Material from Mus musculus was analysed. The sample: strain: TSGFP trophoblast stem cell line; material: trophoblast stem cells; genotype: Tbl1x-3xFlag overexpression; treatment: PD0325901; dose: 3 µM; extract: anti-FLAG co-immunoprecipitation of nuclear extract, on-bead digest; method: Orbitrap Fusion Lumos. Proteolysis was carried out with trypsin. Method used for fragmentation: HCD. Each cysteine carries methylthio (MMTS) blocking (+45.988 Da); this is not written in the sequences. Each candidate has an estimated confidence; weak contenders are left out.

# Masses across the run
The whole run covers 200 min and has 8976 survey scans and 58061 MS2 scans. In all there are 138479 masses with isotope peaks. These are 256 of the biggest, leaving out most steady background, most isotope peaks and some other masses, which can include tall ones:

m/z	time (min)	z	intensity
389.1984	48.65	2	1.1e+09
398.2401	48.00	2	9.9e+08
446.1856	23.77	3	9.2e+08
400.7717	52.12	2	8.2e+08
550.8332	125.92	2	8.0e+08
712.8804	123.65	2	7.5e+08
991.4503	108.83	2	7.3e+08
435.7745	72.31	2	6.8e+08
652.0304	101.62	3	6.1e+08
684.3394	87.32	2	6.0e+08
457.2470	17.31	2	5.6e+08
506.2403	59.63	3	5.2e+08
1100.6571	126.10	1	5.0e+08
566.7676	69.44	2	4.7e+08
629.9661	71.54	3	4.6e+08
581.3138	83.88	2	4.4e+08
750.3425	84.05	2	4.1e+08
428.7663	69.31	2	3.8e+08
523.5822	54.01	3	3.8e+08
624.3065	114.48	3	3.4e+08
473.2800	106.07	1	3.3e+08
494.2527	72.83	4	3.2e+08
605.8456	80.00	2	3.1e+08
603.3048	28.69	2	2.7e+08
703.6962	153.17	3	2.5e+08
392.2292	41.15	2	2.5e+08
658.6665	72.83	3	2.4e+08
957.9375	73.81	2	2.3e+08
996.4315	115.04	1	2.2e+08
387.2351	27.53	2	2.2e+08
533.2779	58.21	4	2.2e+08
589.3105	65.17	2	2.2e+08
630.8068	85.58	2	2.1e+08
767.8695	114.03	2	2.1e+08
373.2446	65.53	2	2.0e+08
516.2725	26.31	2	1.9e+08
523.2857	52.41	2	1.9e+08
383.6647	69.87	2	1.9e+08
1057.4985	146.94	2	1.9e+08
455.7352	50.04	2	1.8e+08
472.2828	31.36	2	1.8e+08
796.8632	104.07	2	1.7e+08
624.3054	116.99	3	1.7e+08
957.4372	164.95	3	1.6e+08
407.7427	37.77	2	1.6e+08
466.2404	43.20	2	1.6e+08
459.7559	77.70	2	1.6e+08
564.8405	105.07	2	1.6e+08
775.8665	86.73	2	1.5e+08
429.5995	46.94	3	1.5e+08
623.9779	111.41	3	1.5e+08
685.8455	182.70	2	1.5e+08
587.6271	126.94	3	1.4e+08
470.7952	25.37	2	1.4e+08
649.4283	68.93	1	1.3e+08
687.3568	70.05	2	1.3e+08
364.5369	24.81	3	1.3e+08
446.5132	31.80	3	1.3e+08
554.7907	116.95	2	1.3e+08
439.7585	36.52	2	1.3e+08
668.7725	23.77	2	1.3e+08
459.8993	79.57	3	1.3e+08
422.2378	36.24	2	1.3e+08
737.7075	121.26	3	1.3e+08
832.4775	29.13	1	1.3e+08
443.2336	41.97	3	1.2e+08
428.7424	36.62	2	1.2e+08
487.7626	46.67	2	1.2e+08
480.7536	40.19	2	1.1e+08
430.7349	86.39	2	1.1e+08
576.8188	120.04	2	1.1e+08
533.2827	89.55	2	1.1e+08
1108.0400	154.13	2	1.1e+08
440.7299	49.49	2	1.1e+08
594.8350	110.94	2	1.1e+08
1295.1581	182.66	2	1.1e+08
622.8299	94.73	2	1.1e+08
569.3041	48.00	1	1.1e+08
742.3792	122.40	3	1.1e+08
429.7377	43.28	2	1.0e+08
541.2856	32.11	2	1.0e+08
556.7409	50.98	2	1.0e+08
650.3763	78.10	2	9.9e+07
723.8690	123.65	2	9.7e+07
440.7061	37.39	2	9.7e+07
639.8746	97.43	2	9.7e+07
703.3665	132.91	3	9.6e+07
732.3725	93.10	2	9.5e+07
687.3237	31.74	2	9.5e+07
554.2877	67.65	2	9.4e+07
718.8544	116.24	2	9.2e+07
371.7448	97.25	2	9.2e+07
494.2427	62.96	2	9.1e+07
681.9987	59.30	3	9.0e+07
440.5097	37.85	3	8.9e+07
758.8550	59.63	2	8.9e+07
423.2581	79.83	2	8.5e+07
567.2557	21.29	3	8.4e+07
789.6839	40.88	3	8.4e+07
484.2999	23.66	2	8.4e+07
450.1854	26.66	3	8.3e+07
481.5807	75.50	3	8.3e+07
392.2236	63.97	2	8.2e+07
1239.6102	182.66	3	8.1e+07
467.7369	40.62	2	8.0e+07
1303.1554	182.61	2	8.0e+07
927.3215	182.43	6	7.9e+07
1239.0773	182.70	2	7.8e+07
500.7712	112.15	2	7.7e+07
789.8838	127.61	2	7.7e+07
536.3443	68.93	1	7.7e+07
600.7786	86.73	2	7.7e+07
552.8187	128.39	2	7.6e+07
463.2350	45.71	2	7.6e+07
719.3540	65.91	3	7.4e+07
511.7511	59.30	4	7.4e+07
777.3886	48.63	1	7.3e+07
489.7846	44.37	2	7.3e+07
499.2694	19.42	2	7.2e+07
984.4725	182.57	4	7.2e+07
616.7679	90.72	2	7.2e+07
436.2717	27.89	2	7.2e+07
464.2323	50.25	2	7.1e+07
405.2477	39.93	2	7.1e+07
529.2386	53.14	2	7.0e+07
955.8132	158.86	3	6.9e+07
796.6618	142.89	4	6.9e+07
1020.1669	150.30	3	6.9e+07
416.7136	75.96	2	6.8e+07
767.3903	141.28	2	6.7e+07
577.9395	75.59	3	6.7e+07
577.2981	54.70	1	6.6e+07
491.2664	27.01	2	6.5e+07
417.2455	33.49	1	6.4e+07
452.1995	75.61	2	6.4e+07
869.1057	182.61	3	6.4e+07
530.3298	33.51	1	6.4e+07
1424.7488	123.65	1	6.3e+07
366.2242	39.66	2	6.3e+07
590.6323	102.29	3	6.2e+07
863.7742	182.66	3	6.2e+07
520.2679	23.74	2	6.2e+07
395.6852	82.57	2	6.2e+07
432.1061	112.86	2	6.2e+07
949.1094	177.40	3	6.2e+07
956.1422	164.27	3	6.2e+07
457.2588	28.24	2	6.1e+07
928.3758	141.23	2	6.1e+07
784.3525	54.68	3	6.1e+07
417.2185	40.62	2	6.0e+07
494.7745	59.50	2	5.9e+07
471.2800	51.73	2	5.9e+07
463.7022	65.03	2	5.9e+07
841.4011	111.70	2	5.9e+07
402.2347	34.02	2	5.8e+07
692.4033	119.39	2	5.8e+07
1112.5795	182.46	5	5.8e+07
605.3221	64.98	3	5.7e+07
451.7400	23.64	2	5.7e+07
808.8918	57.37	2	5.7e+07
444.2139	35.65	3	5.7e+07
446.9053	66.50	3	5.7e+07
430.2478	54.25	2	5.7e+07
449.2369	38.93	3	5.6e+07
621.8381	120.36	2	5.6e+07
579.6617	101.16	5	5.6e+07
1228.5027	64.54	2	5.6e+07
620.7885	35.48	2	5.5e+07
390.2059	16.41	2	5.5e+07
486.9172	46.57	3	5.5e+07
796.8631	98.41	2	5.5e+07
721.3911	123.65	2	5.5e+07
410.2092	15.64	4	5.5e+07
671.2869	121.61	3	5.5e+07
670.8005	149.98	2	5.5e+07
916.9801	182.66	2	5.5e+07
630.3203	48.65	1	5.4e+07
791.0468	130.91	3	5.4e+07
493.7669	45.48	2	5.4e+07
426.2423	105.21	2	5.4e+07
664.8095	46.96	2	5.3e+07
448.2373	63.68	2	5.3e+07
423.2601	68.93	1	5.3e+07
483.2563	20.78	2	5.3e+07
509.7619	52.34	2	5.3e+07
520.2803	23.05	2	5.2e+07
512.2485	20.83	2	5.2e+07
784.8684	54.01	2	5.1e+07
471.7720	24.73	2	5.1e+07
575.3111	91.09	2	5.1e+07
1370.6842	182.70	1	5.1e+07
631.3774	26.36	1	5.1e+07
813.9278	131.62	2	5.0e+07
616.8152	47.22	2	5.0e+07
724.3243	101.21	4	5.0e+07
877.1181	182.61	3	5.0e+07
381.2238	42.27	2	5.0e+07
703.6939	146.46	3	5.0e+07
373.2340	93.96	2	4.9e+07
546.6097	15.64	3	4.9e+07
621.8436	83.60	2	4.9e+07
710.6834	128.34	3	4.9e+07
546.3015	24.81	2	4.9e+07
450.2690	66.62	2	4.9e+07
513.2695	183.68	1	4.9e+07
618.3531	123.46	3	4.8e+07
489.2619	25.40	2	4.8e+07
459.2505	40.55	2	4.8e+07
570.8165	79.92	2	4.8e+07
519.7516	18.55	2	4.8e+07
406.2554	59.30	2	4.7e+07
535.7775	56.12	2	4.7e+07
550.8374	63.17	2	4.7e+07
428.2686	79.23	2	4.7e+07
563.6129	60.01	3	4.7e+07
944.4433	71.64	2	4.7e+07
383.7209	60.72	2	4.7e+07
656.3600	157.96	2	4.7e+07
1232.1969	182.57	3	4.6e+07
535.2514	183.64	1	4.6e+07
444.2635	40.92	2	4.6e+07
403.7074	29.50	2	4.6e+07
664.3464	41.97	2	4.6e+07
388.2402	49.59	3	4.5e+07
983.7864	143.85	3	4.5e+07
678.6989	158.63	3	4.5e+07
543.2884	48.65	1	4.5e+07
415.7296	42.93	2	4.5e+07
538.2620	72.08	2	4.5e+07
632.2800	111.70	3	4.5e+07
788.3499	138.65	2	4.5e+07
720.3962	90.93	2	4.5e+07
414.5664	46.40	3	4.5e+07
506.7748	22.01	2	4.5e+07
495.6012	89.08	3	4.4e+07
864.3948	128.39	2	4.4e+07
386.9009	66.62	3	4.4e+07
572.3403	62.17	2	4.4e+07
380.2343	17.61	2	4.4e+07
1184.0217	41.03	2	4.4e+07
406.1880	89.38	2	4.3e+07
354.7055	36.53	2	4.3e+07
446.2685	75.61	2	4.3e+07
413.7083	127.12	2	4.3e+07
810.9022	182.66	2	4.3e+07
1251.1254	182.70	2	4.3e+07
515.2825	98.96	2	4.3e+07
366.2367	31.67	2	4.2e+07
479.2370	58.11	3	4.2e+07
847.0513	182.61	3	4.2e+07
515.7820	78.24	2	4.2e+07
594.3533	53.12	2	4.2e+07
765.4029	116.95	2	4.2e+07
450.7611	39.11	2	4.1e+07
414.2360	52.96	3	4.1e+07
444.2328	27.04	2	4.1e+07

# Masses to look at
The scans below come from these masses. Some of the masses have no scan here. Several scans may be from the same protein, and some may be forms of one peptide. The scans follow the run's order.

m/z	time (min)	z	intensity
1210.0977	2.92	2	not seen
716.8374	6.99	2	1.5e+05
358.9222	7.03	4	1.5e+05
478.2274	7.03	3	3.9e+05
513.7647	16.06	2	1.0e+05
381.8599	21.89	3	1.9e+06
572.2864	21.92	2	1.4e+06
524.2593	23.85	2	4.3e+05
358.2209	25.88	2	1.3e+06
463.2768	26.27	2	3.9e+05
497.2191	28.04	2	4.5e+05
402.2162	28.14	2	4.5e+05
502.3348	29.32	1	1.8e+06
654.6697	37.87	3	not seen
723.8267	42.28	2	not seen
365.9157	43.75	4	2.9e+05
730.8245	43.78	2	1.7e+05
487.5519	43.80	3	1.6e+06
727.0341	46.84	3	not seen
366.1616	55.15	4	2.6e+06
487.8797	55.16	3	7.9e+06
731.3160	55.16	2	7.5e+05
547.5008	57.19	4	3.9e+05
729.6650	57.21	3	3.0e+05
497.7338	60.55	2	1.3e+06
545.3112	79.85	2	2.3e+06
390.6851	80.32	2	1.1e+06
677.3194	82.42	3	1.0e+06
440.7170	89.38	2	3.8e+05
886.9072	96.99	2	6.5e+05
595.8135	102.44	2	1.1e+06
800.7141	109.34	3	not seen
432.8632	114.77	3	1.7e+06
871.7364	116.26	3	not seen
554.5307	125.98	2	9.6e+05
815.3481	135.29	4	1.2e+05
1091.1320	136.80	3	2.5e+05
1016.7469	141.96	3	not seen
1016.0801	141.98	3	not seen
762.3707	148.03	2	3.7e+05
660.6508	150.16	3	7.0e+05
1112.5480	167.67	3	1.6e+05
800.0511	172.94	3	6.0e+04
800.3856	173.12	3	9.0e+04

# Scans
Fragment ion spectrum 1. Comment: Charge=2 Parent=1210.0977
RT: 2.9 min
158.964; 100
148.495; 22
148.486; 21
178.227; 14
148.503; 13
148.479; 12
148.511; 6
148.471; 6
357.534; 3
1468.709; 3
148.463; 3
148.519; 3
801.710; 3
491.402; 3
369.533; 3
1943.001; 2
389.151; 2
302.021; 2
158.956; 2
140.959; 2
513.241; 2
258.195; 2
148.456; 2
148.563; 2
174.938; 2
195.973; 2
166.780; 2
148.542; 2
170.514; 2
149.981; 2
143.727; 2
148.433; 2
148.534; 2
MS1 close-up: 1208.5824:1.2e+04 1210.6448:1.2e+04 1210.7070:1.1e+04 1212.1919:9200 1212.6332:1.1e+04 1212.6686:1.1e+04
Proposed peptide: no peptide assigned

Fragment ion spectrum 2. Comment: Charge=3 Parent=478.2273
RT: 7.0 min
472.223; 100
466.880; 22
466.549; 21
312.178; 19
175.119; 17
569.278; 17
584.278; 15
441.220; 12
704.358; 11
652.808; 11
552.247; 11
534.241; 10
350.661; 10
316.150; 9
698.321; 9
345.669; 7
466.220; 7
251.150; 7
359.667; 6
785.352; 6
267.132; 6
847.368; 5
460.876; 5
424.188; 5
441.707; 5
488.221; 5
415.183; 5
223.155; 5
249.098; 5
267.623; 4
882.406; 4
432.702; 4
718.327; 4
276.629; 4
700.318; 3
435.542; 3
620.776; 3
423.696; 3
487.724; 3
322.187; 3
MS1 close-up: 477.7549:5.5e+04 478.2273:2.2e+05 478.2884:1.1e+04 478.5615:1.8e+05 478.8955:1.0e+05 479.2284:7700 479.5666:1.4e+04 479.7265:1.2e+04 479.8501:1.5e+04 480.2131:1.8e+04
Proposed peptide: QHREPSEQEHR
Posterior probability: 99%
Matched peaks: y1 (175.119); y2 (312.178); y3 (441.220); y4 (569.278); y5 (698.321); y6 (785.352); y7 (882.406); y7++ (441.707); y9++ (584.278); y10++ (652.808); y10+++ (435.542); b7++ (432.702); y4-NH3 (552.247); y4-NH3++ (276.629); b2-NH3 (249.098); b4-NH3 (534.241); b4-H2O++ (267.132); b4-NH3++ (267.623); b5-NH3++ (316.150); b6-NH3 (718.327); b6-NH3++ (359.667); b7-NH3 (847.368); b7-H2O++ (423.696); b8-H2O++ (487.724); b8-NH3++ (488.221); b10-H2O++ (620.776); parent-H2O+++ (472.223)

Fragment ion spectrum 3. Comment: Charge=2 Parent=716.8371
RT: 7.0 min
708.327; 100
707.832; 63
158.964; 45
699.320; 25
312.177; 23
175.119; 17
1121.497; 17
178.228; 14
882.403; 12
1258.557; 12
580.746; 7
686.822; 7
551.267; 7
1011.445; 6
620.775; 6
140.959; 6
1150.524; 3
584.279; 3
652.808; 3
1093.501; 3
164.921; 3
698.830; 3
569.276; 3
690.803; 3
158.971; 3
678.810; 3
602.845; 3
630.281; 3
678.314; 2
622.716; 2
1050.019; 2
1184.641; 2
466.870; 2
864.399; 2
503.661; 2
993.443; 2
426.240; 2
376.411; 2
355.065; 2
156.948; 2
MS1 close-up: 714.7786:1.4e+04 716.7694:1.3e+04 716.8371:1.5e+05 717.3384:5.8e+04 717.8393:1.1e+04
Same neutral mass as scan 2, in a different charge state and at about the same time. The peaks in common include that scan's y1, y2, y4, y7, y9++ and y10++.
Proposed peptide: QHREPSEQEHR
Posterior probability: 99%
Matched peaks: y1 (175.119); y2 (312.177); y4 (569.276); y7 (882.403); y8 (1011.445); y9++ (584.279); y10++ (652.808); b4 (551.267); b7 (864.399); b9 (1121.497); b10 (1258.557); y8-H2O (993.443); y9-NH3 (1150.524); b10-H2O++ (620.775); a9 (1093.501); parent-H2O++ (707.832); parent-NH3++ (708.327)

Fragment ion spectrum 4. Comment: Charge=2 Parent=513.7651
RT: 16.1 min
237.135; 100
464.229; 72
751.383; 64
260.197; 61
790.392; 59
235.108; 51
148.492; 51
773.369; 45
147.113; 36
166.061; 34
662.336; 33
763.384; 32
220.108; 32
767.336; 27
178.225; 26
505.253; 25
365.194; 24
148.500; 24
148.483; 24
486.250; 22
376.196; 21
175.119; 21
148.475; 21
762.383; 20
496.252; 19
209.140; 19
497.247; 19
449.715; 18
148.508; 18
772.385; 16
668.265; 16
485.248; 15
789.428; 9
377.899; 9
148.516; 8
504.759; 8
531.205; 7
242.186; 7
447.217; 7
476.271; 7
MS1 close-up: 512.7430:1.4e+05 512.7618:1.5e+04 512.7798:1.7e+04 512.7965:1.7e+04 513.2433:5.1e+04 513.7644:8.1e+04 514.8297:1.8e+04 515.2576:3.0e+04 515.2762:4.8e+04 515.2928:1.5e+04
Proposed peptide: VHQGETDLK
Posterior probability: 99%
Matched peaks: y1 (147.113); y2 (260.197); y4 (476.271); y6 (662.336); y7 (790.392); y8++ (464.229); b2 (237.135); b3 (365.194); b7 (767.336); y2-H2O (242.186); y7-H2O (772.385); y7-NH3 (773.369); a2 (209.140); parent-H2O++ (504.759); parent-NH3++ (505.253)

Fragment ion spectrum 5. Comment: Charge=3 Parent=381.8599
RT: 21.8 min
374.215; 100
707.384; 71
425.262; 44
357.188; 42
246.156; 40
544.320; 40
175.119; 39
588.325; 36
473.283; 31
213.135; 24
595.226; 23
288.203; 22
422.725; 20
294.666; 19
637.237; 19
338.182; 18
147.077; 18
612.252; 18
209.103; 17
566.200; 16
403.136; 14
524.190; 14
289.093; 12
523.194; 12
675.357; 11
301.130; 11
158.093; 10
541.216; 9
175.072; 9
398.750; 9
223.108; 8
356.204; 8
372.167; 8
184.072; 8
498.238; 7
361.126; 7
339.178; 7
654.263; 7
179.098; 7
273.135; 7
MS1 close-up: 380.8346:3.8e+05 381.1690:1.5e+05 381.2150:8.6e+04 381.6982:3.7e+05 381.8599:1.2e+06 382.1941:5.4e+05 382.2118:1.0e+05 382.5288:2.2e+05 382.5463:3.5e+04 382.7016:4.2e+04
Proposed peptide: NNAHYAVQAR
Posterior probability: 99%
Matched peaks: y1 (175.119); y2 (246.156); y3 (374.215); y4 (473.283); y5 (544.320); y6 (707.384); y7++ (422.725); y1-NH3 (158.093); y3-H2O (356.204); y3-NH3 (357.188); y3-NH3++ (179.098); b6-NH3 (654.263); internal AH (209.103); internal HY-CO (273.135); internal HY (301.130); internal AHY (372.167)

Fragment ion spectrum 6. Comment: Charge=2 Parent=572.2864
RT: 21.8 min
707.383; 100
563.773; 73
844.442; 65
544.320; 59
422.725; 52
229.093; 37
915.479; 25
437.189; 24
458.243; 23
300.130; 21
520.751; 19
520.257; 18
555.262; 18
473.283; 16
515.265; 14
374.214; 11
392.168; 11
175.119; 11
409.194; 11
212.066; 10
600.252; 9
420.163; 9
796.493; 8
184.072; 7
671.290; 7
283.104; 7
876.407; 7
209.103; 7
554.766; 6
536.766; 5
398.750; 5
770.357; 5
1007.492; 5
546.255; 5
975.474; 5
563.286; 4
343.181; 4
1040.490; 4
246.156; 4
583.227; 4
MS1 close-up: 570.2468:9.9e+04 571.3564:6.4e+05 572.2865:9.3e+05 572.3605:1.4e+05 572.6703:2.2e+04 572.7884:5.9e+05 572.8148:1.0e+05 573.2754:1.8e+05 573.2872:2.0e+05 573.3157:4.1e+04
The same neutral mass as scan 5, in a different charge state and at about the same time. The peaks in common include scan 5's y1, y2, y3, y4, y5, y6 and y7++.
Proposed peptide: NNAHYAVQAR
Posterior probability: 99%
Matched peaks: y1 (175.119); y2 (246.156); y3 (374.214); y4 (473.283); y5 (544.320); y6 (707.383); y7 (844.442); y7++ (422.725); y8 (915.479); y8++ (458.243); y9++ (515.265); b2 (229.093); b3 (300.130); b4 (437.189); b5 (600.252); b6 (671.290); b7 (770.357); b2-NH3 (212.066); b3-NH3 (283.104); b4-NH3 (420.163); b5-NH3 (583.227); a4 (409.194); parent-H2O++ (563.286); parent-NH3++ (563.773); internal AH (209.103)

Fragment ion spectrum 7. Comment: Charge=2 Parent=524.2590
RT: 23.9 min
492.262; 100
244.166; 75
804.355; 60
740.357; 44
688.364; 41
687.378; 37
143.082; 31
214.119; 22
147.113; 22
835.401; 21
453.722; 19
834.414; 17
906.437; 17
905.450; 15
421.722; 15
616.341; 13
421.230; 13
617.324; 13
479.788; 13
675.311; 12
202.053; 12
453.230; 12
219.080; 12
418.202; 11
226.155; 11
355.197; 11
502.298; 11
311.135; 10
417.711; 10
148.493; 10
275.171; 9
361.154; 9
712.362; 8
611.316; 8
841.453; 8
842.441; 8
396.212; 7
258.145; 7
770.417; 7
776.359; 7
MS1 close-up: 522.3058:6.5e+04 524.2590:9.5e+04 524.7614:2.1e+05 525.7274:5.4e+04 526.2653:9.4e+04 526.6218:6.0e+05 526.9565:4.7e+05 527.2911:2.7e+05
Proposed peptide: RM(ox)EIEEPK
Posterior probability: 90%
Matched peaks: y1 (147.113); y2 (244.166); b5 (675.311); b6 (804.355); y2-H2O (226.155); y3-H2O (355.197); b5-CH4SO (611.316); b6-CH4SO (740.357); a6 (776.359); parent-CH4SO++ (492.262)

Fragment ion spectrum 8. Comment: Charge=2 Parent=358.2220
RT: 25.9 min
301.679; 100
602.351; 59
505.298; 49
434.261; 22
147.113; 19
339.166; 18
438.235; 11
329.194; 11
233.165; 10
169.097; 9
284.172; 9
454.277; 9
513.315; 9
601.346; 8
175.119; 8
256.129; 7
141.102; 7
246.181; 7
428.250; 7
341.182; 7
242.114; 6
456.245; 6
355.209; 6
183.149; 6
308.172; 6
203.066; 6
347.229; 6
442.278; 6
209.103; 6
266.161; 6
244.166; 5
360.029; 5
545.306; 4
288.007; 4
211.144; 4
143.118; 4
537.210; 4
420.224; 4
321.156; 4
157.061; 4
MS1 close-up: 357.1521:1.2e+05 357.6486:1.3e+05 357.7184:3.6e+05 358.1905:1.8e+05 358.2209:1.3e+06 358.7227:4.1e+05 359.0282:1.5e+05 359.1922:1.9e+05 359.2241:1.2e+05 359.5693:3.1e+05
Proposed peptide: LPASTVK
Posterior probability: 75%
Not ruled out: LPASSIK (20%)
Matched peaks (best match): y1 (147.113); y2 (246.181); y3 (347.229); y4 (434.261); y5 (505.298); y6 (602.351); y6++ (301.679); b2 (211.144); a2 (183.149); internal PA-CO (141.102); internal PA (169.097); internal PAS (256.129); internal PASTV (456.245)

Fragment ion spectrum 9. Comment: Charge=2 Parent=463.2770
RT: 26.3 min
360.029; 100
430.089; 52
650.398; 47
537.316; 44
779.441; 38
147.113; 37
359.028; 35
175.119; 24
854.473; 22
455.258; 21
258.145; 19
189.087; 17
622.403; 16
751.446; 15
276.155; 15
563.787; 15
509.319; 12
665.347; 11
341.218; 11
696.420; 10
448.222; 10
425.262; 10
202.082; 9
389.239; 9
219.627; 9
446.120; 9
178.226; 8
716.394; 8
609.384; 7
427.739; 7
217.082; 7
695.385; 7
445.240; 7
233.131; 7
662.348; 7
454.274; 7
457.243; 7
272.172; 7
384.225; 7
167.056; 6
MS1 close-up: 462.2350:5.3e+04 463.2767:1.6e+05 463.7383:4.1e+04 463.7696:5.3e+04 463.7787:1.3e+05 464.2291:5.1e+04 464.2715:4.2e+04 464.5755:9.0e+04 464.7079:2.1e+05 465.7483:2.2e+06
Proposed peptide: RSPPVLEK
Posterior probability: 98%
Matched peaks: y1 (147.113); y2 (276.155); y3 (389.239); b4++ (219.627); b5 (537.316); b6 (650.398); b7 (779.441); y2-H2O (258.145); a5 (509.319); a6 (622.403); a7 (751.446); parent-H2O++ (454.274)

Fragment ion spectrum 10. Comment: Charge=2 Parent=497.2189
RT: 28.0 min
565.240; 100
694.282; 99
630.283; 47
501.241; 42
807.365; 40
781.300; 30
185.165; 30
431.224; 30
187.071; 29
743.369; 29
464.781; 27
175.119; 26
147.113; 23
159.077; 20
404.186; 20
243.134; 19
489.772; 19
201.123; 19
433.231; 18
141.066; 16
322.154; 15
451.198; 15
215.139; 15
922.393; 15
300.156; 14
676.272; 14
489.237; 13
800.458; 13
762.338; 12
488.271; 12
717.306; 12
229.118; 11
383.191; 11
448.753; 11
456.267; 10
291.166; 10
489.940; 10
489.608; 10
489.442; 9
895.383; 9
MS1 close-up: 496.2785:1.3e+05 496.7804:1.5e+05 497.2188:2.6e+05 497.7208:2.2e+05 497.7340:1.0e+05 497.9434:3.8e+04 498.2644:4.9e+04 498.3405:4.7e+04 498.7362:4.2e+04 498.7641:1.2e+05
Proposed peptide: ADLENEM(ox)R
Posterior probability: 99%
Matched peaks: y1 (175.119); y2 (322.154); y3 (451.198); y4 (565.240); y5 (694.282); y6 (807.365); y6++ (404.186); y7 (922.393); b2 (187.071); b3 (300.156); y4-CH4SO (501.241); y5-CH4SO (630.283); y5-H2O (676.272); y6-CH4SO (743.369); a2 (159.077); internal DL-CO (201.123); internal LE-CO (215.139); internal DL (229.118); internal LE (243.134)

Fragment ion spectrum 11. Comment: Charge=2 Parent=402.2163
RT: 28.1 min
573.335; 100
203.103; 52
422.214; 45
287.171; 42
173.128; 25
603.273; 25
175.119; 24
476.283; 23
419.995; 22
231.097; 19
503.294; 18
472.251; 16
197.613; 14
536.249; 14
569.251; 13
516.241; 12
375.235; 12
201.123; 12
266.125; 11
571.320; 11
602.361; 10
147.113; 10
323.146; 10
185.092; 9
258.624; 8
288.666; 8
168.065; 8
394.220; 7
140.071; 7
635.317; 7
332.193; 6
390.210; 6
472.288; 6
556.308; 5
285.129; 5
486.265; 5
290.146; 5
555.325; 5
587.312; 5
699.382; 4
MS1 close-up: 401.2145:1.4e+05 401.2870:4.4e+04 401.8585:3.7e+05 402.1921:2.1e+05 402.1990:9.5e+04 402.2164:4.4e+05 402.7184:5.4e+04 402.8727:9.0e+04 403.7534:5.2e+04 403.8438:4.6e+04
Proposed peptide: TEPTSIR
Posterior probability: 90%
Matched peaks: y1 (175.119); y3 (375.235); y4 (476.283); y5 (573.335); y5++ (287.171); b2 (231.097); y5-H2O (555.325); y5-NH3 (556.308); a2 (203.103); internal SI-CO (173.128); internal SI (201.123)

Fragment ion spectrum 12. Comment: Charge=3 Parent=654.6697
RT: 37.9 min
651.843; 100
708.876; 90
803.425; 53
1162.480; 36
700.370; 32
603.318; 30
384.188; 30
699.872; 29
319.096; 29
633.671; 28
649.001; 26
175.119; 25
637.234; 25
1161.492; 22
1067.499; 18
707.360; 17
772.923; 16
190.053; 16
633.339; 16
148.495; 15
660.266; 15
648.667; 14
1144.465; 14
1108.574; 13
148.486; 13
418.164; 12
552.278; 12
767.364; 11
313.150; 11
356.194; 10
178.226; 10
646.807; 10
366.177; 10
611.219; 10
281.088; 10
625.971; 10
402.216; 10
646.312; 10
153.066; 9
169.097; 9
Proposed peptide: (ac)-M(ox)EVKPPPGRPQPDSGRR
Posterior probability: 50%
Not ruled out: something unlisted (50%)
Matched peaks: y1 (175.119); y13++ (708.876); y14++ (772.923); b1 (190.053); b2 (319.096); b3 (418.164); y13-H2O++ (699.872); b5-H2O++ (313.150); parent-CH4SO+++ (633.339); parent-H2O+++ (648.667); parent-NH3+++ (649.001); parent-CH4SO+++ M+1 (633.671); y13-H2O++ M+1 (700.370)

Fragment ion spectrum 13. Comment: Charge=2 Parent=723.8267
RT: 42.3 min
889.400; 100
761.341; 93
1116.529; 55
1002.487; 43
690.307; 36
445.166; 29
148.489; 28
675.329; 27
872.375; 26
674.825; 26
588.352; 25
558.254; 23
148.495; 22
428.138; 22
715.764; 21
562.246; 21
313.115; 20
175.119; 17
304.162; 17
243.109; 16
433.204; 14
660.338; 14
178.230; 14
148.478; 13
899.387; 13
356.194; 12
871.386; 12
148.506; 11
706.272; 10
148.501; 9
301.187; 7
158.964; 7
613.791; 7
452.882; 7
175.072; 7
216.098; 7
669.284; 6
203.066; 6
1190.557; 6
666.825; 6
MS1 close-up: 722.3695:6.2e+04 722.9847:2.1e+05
Proposed peptide: DSQNLQAQEEER
Posterior probability: 99%
Matched peaks: y1 (175.119); y2 (304.162); y3 (433.204); y4 (562.246); y5 (690.307); y6 (761.341); y7 (889.400); y8 (1002.487); y9 (1116.529); b2 (203.066); b4 (445.166); b5 (558.254); y7-H2O (871.386); y7-NH3 (872.375); y10-H2O++ (613.791); b3-H2O (313.115); b4-NH3 (428.138); b6-NH3 (669.284); a2 (175.072); internal SQ (216.098); internal QN (243.109); internal QNL (356.194)

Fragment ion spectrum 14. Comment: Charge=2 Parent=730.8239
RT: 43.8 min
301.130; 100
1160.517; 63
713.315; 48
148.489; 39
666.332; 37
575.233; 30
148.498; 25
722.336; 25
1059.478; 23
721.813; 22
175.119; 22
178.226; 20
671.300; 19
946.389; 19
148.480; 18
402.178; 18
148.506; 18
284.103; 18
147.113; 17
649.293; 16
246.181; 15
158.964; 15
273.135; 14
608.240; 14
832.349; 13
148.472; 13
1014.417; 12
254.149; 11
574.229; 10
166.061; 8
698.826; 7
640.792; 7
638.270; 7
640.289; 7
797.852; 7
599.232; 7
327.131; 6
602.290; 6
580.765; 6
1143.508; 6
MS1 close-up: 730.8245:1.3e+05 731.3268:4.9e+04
Proposed peptide: YHTINGHNCEVK
Posterior probability: 99%
Matched peaks: y1 (147.113); y2 (246.181); y5 (638.270); y7 (832.349); y8 (946.389); y9 (1059.478); y10 (1160.517); y10++ (580.765); y11++ (649.293); b2 (301.130); b3 (402.178); b10++ (608.240); y10-NH3 (1143.508); y11-H2O++ (640.289); b10-H2O++ (599.232); a2 (273.135); parent-H2O++ (721.813); y11-H2O++ M+1 (640.792)

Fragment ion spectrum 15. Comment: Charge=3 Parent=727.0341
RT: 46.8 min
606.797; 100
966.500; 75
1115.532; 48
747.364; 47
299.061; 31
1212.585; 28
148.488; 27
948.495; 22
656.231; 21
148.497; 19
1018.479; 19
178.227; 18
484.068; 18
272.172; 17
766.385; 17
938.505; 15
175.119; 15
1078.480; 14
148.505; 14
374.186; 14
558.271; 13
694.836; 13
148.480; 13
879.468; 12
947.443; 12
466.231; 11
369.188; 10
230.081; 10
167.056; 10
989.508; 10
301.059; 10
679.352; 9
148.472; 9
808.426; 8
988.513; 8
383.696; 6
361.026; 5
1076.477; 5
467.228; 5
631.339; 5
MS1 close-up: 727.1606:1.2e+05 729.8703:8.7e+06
Proposed peptide: RPDAPAASLSPPAAEPGHSGHR at M+1
Posterior probability: 90%
Matched peaks: y1 (175.119); y7 (747.364); y7++ (374.186); y9 (947.443); y10 (1018.479); y11 (1115.532); y11++ (558.271); y12 (1212.585); y12++ (606.797); b3 (369.188); b7 (679.352); b8 (766.385); b8++ (383.696); b9 (879.468); b10 (966.500); b10-H2O (948.495); a10 (938.505); internal PPAAE (466.231)

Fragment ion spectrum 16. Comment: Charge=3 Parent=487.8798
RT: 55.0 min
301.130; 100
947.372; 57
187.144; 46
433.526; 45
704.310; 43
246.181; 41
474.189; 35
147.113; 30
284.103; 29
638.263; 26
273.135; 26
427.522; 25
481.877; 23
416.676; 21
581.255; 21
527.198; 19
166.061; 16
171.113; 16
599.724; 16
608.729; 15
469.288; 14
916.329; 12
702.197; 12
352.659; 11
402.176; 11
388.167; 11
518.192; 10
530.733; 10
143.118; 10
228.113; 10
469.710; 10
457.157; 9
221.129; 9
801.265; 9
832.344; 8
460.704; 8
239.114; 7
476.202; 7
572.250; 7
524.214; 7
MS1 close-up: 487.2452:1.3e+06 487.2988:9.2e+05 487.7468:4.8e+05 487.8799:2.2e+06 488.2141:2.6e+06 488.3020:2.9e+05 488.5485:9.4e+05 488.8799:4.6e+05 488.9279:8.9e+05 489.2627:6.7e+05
Compared with scan 14, this peptide measures about 0.98 Da heavier. Recurring here: that scan's b2, b3, y1, y2, y5 and y7. Moved by the same mass, divided by the ion's charge: that scan's b10++ to 608.729, y8 to 947.372, y10++ to 581.255.
Proposed peptide: YHTIN(deam)GHNCEVK
Posterior probability: 99%
Matched peaks: y1 (147.113); y2 (246.181); y5 (638.263); y6++ (388.167); y7 (832.344); y7++ (416.676); y8 (947.372); y8++ (474.189); y9++ (530.733); y10++ (581.255); y11+++ (433.526); b2 (301.130); b3 (402.176); b8++ (469.710); b10++ (608.729); y10-H2O++ (572.250); b8-H2O++ (460.704); b10-H2O++ (599.724); a2 (273.135); parent-H2O+++ (481.877); internal HT (239.114)

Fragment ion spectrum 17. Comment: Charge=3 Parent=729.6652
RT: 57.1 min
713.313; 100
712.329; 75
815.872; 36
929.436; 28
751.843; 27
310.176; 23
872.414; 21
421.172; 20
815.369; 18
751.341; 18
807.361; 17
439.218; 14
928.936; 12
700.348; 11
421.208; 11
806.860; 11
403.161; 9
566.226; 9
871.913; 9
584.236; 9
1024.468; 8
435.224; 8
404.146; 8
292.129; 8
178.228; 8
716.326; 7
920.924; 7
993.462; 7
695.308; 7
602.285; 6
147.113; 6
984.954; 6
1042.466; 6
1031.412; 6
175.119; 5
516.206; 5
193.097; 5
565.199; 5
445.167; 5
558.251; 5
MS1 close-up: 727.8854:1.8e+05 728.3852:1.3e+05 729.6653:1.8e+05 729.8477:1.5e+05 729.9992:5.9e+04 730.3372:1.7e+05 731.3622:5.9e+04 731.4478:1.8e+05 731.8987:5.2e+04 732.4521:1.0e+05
Compared with scan 13, this peptide measures about 740.33 Da heavier. Recurring here: that scan's b4, b5 and y1.
Proposed peptide: DSQNLQAQEEERDFHNAR
Posterior probability: 90%
Matched peaks: y1 (175.119); y12++ (751.341); y13++ (815.369); y14++ (871.913); y15++ (928.936); b4 (445.167); b5 (558.251); y13-NH3++ (806.860); y12++ M+1 (751.843); y13-NH3++ M+1 (807.361); y13++ M+1 (815.872)

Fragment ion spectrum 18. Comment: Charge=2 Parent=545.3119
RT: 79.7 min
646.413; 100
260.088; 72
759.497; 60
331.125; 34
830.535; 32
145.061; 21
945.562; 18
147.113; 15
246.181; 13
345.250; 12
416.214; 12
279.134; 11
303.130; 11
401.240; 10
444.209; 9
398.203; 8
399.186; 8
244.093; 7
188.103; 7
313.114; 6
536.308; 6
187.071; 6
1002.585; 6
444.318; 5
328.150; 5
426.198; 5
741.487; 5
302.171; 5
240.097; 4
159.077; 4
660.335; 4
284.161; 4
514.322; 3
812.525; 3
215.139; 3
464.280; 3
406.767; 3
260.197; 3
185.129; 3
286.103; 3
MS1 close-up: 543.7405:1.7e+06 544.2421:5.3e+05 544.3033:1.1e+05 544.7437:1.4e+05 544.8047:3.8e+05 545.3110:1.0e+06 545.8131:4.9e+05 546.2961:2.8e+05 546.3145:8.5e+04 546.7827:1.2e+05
Proposed peptide: SGDALTTVVVK
Posterior probability: 99%
Matched peaks: y1 (147.113); y2 (246.181); y3 (345.250); y4 (444.318); y6 (646.413); y7 (759.497); y8 (830.535); y9 (945.562); y10 (1002.585); b2 (145.061); b3 (260.088); b4 (331.125); b5 (444.209); y7-H2O (741.487); y8-H2O (812.525); y8-H2O++ (406.767); y9-H2O++ (464.280); b4-H2O (313.114); b5-H2O (426.198); a4 (303.130); a5 (416.214); parent-H2O++ (536.308); internal DA-CO (159.077); internal AL (185.129); internal DA (187.071); internal LT (215.139); internal GDA (244.093); internal TTV-H2O (284.161); internal TTV (302.171); internal TTVV (401.240)

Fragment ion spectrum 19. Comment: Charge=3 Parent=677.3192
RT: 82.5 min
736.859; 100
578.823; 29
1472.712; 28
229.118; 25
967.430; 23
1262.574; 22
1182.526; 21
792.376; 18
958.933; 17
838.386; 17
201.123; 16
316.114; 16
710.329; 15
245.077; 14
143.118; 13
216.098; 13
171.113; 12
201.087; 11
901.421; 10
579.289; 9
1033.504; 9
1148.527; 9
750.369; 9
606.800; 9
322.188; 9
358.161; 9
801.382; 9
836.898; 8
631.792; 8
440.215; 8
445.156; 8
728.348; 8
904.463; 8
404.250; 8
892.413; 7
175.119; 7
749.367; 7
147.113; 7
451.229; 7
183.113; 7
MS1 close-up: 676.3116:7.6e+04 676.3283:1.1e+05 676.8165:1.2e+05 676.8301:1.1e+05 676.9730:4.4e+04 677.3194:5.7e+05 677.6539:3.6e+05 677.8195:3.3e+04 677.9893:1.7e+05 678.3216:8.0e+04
Proposed peptide: IDEAEPLNDEELEEKEK
Posterior probability: 99%
Matched peaks: y1 (147.113); y3 (404.250); y7 (904.463); y8 (1033.504); y9 (1148.527); y10 (1262.574); y10++ (631.792); y12 (1472.712); y12++ (736.859); y13++ (801.382); y14++ (836.898); y15++ (901.421); y16++ (958.933); b2 (229.118); b3 (358.161); y12-NH3++ (728.348); y13-H2O++ (792.376); y15-H2O++ (892.413); b7-H2O (750.369); a2 (201.123); internal EA (201.087); internal DE (245.077); internal DEA (316.114); internal PLND (440.215); internal DEAE (445.156)
Apparently also in the isolation window: GISQEQMQEFR, charge 2, m/z 676.82; its peaks: b2 (171.113); y1 (175.119); y2 (322.188); y3 (451.229); y4 (579.289); y5 (710.329); y6 (838.386); y7 (967.430); y9 (1182.526)

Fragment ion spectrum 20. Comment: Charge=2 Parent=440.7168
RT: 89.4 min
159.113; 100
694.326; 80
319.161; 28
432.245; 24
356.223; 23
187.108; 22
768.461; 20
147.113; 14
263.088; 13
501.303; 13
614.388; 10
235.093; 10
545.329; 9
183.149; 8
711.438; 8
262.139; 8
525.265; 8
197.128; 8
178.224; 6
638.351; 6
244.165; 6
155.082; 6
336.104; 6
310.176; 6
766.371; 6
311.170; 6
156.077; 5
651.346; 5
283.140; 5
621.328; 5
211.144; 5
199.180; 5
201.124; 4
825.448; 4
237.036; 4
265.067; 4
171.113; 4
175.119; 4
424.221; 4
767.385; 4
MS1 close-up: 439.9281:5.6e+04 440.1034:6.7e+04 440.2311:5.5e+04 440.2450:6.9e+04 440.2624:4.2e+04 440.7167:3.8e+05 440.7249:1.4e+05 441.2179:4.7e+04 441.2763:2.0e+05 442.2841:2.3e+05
Proposed peptide: SVCLIGDK
Posterior probability: 99%
Matched peaks: y1 (147.113); y2 (262.139); y3 (319.161); y4 (432.245); y5 (545.329); y6 (694.326); b2 (187.108); b3 (336.104); a2 (159.113); internal IG (171.113); internal CL-CO (235.093); internal CL (263.088)

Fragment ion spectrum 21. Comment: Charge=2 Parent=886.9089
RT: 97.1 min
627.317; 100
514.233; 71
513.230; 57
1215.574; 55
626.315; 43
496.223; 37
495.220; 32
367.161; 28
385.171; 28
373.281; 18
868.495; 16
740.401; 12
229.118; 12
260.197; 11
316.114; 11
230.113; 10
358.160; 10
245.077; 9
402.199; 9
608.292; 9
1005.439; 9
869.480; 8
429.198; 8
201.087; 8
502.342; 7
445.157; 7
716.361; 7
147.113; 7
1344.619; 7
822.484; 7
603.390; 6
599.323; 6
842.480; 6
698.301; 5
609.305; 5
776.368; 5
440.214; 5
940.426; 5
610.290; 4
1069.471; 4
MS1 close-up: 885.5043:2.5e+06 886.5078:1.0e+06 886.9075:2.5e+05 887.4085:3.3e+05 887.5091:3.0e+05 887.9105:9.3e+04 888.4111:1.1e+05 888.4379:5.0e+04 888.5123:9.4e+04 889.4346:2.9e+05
Compared with scan 19, this peptide measures about 257.13 Da lighter. The peaks in common include scan 19's b2, b3 and y1. Moved by the same mass, divided by the ion's charge: scan 19's y8 to 776.368 (y6 here), y10 to 1005.439 (y8 here), y12 to 1215.574 (y10 here), y12++ to 608.292 (y10++ here).
Proposed peptide: IDEAEPLNDEELEEK
Posterior probability: 99%
Matched peaks: y1 (147.113); y6 (776.368); y8 (1005.439); y10 (1215.574); y10++ (608.292); y11 (1344.619); b2 (229.118); b3 (358.160); b4 (429.198)

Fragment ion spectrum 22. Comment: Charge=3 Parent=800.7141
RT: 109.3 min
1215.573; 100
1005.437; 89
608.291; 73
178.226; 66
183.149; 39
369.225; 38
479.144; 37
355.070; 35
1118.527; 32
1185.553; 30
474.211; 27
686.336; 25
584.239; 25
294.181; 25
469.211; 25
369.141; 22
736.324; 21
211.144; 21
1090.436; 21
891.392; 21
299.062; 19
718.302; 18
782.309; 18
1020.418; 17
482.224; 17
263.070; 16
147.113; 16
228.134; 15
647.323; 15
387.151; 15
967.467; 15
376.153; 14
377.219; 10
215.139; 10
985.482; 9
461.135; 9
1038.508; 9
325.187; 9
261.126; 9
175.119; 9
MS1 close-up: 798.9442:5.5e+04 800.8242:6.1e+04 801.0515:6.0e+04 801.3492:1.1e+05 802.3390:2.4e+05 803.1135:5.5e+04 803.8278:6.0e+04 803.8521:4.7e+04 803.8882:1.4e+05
Compared with scan 21, the neutral mass is about 627.32 Da heavier. Shared peaks include that scan's y1, y8, y10 and y10++. Moved by the same mass: that scan's b3 to 985.482 (b8 here).
Proposed peptide: EEQLKIDEAEPLNDEELEEK
Posterior probability: 90%
Matched peaks: y1 (147.113); y5 (647.323); y7 (891.392); y8 (1005.437); y9 (1118.527); y10 (1215.573); y10++ (608.291); b3 (387.151); b8 (985.482); b10 (1185.553); b3-H2O (369.141); b4-H2O (482.224); b8-H2O (967.467); b9-H2O (1038.508); internal PL-CO (183.149); internal PL (211.144); internal LN (228.134); internal PLN (325.187)

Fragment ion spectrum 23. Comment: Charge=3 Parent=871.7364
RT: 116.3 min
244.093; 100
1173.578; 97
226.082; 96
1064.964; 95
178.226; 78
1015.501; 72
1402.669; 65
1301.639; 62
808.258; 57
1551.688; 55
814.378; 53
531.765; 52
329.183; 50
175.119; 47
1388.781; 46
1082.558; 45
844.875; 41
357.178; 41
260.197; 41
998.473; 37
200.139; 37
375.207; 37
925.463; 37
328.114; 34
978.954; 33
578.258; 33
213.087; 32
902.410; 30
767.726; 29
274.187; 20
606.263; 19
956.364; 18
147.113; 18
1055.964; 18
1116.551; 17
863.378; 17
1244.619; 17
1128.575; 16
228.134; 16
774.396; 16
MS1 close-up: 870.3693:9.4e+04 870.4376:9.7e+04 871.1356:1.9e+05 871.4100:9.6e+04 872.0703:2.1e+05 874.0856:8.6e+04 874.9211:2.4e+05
Proposed peptide: (ac)-SNLKPDVEHCTGAGTGSPLEEEVR
Posterior probability: 99%
Matched peaks: y1 (175.119); y2 (274.187); y6 (774.396); y9 (1015.501); y10 (1116.551); y11 (1173.578); y12 (1244.619); y13 (1301.639); y14 (1402.669); y15 (1551.688); y16++ (844.875); y20++ (1064.964); b2 (244.093); b3 (357.178); b8 (925.463); b9++ (531.765); b10++ (606.263); y9-NH3 (998.473); y20-H2O++ (1055.964); b2-H2O (226.082); b17-NH3++ (863.378); a3 (329.183); internal NL-CO (200.139); internal PD (213.087); internal NL (228.134); internal PDVEH (578.258)

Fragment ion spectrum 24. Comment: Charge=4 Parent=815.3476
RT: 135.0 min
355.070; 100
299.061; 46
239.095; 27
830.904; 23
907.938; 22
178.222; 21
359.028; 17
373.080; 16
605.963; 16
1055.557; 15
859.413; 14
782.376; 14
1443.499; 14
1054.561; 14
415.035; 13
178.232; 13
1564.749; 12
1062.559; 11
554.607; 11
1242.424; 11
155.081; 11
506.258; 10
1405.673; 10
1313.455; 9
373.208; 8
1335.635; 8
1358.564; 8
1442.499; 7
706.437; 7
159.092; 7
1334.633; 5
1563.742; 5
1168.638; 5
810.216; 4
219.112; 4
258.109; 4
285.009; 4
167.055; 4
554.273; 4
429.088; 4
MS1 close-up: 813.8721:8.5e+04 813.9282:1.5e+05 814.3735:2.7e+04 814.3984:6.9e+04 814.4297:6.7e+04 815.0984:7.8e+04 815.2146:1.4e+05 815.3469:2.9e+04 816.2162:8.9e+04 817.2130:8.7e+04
Proposed peptide: CCNHPYLFDGAEPGPPYTTDMHLVTNSGK at M+2
Posterior probability: 90%
Matched peaks: y5 (506.258); y14 (1563.742); y14++ (782.376); y15++ (830.904); y15+++ (554.273); y16++ (859.413); y17++ (907.938); b6 (810.216); b10 (1242.424); b11 (1313.455); b12 (1442.499); internal GAE (258.109); y15+++ M+1 (554.607); b12 M+1 (1443.499); y14 M+1 (1564.749)

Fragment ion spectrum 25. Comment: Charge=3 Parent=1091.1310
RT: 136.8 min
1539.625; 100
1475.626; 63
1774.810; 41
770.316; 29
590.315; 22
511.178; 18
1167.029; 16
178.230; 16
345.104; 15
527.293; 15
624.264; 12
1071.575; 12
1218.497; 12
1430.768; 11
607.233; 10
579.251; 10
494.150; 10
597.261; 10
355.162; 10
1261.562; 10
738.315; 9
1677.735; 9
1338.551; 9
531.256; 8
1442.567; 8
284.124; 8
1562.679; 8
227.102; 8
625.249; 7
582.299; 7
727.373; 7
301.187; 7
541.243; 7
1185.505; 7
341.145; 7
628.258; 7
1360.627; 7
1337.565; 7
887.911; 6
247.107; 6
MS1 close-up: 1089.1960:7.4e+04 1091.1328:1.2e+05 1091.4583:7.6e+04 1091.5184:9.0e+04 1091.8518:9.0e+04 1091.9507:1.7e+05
Proposed peptide: GGPEGGAAPAAPCAAGSGPADTEMEEVFDHGSPGK at M+1
Posterior probability: 60%
Not ruled out: something unlisted (40%)
Matched peaks: y3 (301.187); y6 (582.299); y14 (1562.679); y27++ (1337.565); b4 (341.145); b8 (597.261); b8-H2O (579.251)

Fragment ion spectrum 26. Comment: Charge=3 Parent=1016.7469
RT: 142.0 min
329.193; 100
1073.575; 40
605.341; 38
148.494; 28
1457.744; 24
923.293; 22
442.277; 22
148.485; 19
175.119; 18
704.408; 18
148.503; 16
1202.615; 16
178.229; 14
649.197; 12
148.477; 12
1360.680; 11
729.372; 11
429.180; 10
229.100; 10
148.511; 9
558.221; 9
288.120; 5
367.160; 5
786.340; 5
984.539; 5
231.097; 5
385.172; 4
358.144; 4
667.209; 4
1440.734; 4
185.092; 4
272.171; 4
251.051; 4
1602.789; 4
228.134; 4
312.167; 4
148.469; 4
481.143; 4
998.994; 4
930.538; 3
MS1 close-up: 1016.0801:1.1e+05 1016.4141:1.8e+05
Proposed peptide: TCETGEPMEAETCDPGTEGPSQVYLPGR at M+2
Posterior probability: 90%
Matched peaks: y1 (175.119); y3 (329.193); y4 (442.277); y5 (605.341); y6 (704.408); y10 (1073.575); y11 (1202.615); y13 (1360.680); y14 (1457.744); y14++ (729.372); b2 (251.051); b4 (481.143); b6 (667.209); y3-NH3 (312.167); b6-H2O (649.197); internal PS (185.092); internal QV (228.134); internal PM (229.100); internal ET (231.097); internal ETG (288.120); internal EPM (358.144); internal TGEP (385.172); internal PMEA (429.180); internal PMEAE (558.221)

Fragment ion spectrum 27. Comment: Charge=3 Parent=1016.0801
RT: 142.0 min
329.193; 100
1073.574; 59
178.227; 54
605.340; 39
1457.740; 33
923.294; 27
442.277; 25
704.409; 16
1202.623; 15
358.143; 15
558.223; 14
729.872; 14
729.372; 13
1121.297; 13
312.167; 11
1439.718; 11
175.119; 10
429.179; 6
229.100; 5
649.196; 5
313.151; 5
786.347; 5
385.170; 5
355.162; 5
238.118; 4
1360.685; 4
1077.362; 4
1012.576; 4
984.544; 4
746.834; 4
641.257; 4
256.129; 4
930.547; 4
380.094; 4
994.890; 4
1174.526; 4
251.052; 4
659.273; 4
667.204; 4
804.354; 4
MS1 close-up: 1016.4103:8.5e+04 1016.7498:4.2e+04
Proposed peptide: TCETGEPMEAETCDPGTEGPSQVYLPGR
Posterior probability: 90%
Matched peaks: y1 (175.119); y3 (329.193); y4 (442.277); y5 (605.340); y6 (704.409); y10 (1073.574); y11 (1202.623); y13 (1360.685); y14 (1457.740); y14++ (729.372); b2 (251.052); b3 (380.094); b6 (667.204); y3-NH3 (312.167); y14-H2O (1439.718); b6-H2O (649.196); b10-H2O (1077.362); internal PM (229.100); internal PGT-H2O (238.118); internal PGT (256.129); internal PSQ (313.151); internal EPM (358.143); internal TGEP (385.170); internal PMEA (429.179); internal PMEAE (558.223); internal PMEAET (659.273); y14++ M+1 (729.872)

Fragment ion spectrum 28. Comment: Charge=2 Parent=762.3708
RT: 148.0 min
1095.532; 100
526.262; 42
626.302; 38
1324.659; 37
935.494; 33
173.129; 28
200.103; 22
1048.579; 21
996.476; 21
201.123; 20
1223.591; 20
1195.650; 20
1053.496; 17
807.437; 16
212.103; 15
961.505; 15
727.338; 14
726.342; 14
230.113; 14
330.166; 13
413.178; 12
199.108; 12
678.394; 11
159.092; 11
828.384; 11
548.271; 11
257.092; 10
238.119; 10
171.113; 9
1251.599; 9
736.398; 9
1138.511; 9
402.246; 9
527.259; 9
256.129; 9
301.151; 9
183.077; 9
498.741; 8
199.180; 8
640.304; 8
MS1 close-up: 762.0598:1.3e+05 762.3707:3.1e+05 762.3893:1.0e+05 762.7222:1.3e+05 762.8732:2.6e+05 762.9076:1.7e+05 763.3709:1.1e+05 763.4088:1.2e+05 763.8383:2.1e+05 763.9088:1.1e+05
Proposed peptide: AQTGAPCLSFDIVR
Posterior probability: 90%
Matched peaks: y6 (736.398); y9 (1095.532); y9++ (548.271); y11 (1223.591); b2 (200.103); b3 (301.151); b6 (526.262); b2-NH3 (183.077); internal TGA-H2O (212.103); internal TGA (230.113)

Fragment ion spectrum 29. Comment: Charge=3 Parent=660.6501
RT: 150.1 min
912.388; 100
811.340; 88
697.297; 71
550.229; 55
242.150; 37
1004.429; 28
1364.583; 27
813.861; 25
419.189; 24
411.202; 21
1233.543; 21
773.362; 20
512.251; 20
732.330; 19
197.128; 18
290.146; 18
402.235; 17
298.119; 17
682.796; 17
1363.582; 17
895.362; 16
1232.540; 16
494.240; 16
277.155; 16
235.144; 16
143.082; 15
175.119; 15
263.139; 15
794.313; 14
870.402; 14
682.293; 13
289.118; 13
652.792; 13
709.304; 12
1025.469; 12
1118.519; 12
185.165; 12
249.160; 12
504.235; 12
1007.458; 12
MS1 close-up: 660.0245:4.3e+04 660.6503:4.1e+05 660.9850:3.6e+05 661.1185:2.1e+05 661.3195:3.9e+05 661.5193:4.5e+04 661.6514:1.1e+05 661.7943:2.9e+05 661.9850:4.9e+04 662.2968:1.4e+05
Proposed peptide: AAVLYVMDLSEQCGHGLK
Posterior probability: 90%
Matched peaks: y9 (1004.429); y11 (1232.540); y12 (1363.582); y12++ (682.293); b2 (143.082); b3 (242.150); y12++ M+1 (682.796); y11 M+1 (1233.543); y12 M+1 (1364.583)

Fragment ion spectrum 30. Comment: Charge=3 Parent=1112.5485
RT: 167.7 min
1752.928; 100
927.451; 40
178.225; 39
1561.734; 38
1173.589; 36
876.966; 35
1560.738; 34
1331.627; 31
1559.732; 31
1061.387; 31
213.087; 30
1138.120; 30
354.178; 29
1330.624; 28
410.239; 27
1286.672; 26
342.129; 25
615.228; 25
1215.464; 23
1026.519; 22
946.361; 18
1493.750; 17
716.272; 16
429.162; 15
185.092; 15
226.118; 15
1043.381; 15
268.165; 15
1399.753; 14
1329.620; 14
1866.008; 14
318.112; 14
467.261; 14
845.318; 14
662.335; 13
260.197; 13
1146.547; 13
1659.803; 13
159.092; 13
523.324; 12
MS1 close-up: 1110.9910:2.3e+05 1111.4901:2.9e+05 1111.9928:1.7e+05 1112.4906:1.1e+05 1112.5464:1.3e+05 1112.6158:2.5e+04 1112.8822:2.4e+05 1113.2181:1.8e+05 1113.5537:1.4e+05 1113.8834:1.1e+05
Proposed peptide: DPESGETETDPGLAALPQQLLFVHQGETDLK
Posterior probability: 95%
Matched peaks: y2 (260.197); y6 (662.335); y8 (927.451); y9 (1026.519); y10 (1173.589); y11 (1286.672); y12 (1399.753); y15 (1752.928); y15++ (876.966); y16 (1866.008); y21++ (1138.120); b2 (213.087); b3 (342.129); b4 (429.162); b6 (615.228); b7 (716.272); b8 (845.318); b9 (946.361); b10 (1061.387); b12 (1215.464); b10-H2O (1043.381); a2 (185.092); internal PQ (226.118); internal PGL (268.165); internal PQQ (354.178); internal ALPQ (410.239); internal LPQQ (467.261); internal PGLAAL (523.324)

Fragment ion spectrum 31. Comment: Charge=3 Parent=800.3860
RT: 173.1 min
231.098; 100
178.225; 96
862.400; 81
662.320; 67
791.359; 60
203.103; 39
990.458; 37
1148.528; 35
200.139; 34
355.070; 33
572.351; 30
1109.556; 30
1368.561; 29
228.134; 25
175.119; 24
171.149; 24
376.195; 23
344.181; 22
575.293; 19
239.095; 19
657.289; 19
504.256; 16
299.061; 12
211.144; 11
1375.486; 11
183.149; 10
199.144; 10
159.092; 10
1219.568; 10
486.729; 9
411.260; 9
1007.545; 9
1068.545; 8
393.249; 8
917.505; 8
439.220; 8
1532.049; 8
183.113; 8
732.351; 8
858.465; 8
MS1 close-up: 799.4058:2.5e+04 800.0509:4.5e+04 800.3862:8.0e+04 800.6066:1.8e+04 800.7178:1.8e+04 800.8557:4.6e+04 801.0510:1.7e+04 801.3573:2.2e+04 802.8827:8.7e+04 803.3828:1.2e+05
Proposed peptide: TELPLSLYLCAGTQAESAQSNR at M+1
Posterior probability: 99%
Matched peaks: y1 (175.119); y3 (376.195); y4 (504.256); y5 (575.293); y6 (662.320); y7 (791.359); y8 (862.400); y9 (990.458); y11 (1148.528); y12 (1219.568); y13 (1368.561); b2 (231.098); b3 (344.181); b8 (917.505); y9-H2O++ (486.729); a2 (203.103); internal LP-CO (183.149); internal LP (211.144); internal LPLS (411.260)

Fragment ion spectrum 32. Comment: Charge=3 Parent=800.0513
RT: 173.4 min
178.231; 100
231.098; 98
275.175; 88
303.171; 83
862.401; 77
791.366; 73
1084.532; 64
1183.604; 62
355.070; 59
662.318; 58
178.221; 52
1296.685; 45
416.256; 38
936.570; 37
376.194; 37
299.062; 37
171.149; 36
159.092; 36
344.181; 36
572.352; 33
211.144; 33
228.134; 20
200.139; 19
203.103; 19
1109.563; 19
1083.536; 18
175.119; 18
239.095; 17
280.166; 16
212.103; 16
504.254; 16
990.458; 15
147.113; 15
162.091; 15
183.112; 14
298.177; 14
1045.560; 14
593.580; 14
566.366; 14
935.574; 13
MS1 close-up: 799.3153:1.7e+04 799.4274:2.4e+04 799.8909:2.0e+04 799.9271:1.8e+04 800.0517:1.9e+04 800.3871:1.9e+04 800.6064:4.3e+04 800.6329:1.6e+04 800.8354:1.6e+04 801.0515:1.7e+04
Proposed peptide: TELPLSLYLCAGTQAESAQSNR
Posterior probability: 90%
Matched peaks: y1 (175.119); y3 (376.194); y4 (504.254); y6 (662.318); y7 (791.366); y8 (862.401); y9 (990.458); y20++ (1084.532); b2 (231.098); b3 (344.181); a2 (203.103); internal PLS-H2O (280.166); internal PLS (298.177)

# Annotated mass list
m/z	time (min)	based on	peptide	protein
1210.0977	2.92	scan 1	unlabelled	-
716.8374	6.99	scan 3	QHREPSEQEHR	Snip1
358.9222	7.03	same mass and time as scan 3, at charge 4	QHREPSEQEHR	Snip1
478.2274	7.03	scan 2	QHREPSEQEHR	Snip1
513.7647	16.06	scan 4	VHQGETDLK	Grwd1
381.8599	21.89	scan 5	NNAHYAVQAR	Gtpbp4
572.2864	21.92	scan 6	NNAHYAVQAR	Gtpbp4
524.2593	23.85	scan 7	RM(ox)EIEEPK	Gtpbp4
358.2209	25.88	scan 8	LPASTVK (uncertain)	Lad1, if the peptide is right
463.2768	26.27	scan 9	RSPPVLEK	Lad1
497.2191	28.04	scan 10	ADLENEM(ox)R	Gtpbp4
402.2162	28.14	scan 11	TEPTSIR	Lad1 (or a close relative)
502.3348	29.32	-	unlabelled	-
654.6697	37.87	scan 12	(ac)-M(ox)EVKPPPGRPQPDSGRR (uncertain)	Hnrnpa3, if the peptide is right
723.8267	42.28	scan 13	DSQNLQAQEEER	Snip1
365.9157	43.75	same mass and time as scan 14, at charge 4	YHTINGHNCEVK	Hnrnpa3
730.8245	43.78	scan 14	YHTINGHNCEVK	Hnrnpa3
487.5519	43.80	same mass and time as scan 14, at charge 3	YHTINGHNCEVK	Hnrnpa3
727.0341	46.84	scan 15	RPDAPAASLSPPAAEPGHSGHR at M+1	Snip1
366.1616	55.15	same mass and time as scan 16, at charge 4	YHTIN(deam)GHNCEVK	Hnrnpa3
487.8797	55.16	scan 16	YHTIN(deam)GHNCEVK	Hnrnpa3
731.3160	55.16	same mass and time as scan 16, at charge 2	YHTIN(deam)GHNCEVK	Hnrnpa3
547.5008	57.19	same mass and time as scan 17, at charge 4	DSQNLQAQEEERDFHNAR	Snip1
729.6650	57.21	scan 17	DSQNLQAQEEERDFHNAR	Snip1
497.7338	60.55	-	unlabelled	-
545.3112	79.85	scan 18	SGDALTTVVVK	Snip1
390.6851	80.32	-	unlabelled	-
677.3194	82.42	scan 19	IDEAEPLNDEELEEKEK	Smarca5
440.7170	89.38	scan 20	SVCLIGDK	Smarca5
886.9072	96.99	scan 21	IDEAEPLNDEELEEK	Smarca5
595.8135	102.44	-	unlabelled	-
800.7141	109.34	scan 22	EEQLKIDEAEPLNDEELEEK	Smarca5
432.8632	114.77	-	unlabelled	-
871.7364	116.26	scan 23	(ac)-SNLKPDVEHCTGAGTGSPLEEEVR	Rbpms2
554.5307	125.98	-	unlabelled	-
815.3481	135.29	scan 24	CCNHPYLFDGAEPGPPYTTDMHLVTNSGK at M+2	Smarca5
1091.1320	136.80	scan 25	GGPEGGAAPAAPCAAGSGPADTEMEEVFDHGSPGK at M+1 (uncertain)	Smarca5, if the peptide is right
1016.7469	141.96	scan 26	TCETGEPMEAETCDPGTEGPSQVYLPGR at M+2	Grwd1
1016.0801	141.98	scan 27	TCETGEPMEAETCDPGTEGPSQVYLPGR	Grwd1
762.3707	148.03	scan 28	AQTGAPCLSFDIVR	Grwd1
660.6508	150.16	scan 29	AAVLYVMDLSEQCGHGLK	Gtpbp4
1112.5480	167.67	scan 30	DPESGETETDPGLAALPQQLLFVHQGETDLK	Grwd1
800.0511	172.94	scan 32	TELPLSLYLCAGTQAESAQSNR	Grwd1
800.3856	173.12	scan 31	TELPLSLYLCAGTQAESAQSNR at M+1	Grwd1

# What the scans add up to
- Scans 2, 3, 13, 15, 17 and 18: 5 peptides of Smad nuclear-interacting protein 1 (Snip1, Q8BIZ6). These scans cover residues 18-28, 41-62, 115-125 and 158-175 of its 383 residues.
- Scans 4, 26, 27, 28, 30, 31 and 32: 5 peptides of Glutamate-rich WD repeat-containing protein 1 (Grwd1, Q810D6). These scans cover residues 10-37, 60-73, 81-102 and 388-418 of its 446 residues.
- Scans 5, 6, 7, 10 and 29: 4 peptides of GTP-binding protein 4 (Gtpbp4, Q99ME9). These scans cover residues 249-266, 387-394, 518-525 and 535-544 of its 634 residues.
- Scans 9 and 11: 2 peptides of Ladinin-1 (Lad1, P57016). These scans cover residues 258-265 and 466-472 of its 528 residues. 1 of the peptides could also come from a close relative. Scan 8 may belong here too.
- Scans 19, 20, 21, 22 and 24: 5 peptides of SWI/SNF-related matrix-associated actin-dependent regulator of chromatin subfamily A member 5 (Smarca5, Q91ZW3). These scans cover residues 256-263, 455-483 and 814-835 of its 1051 residues. Scan 25 may belong here too.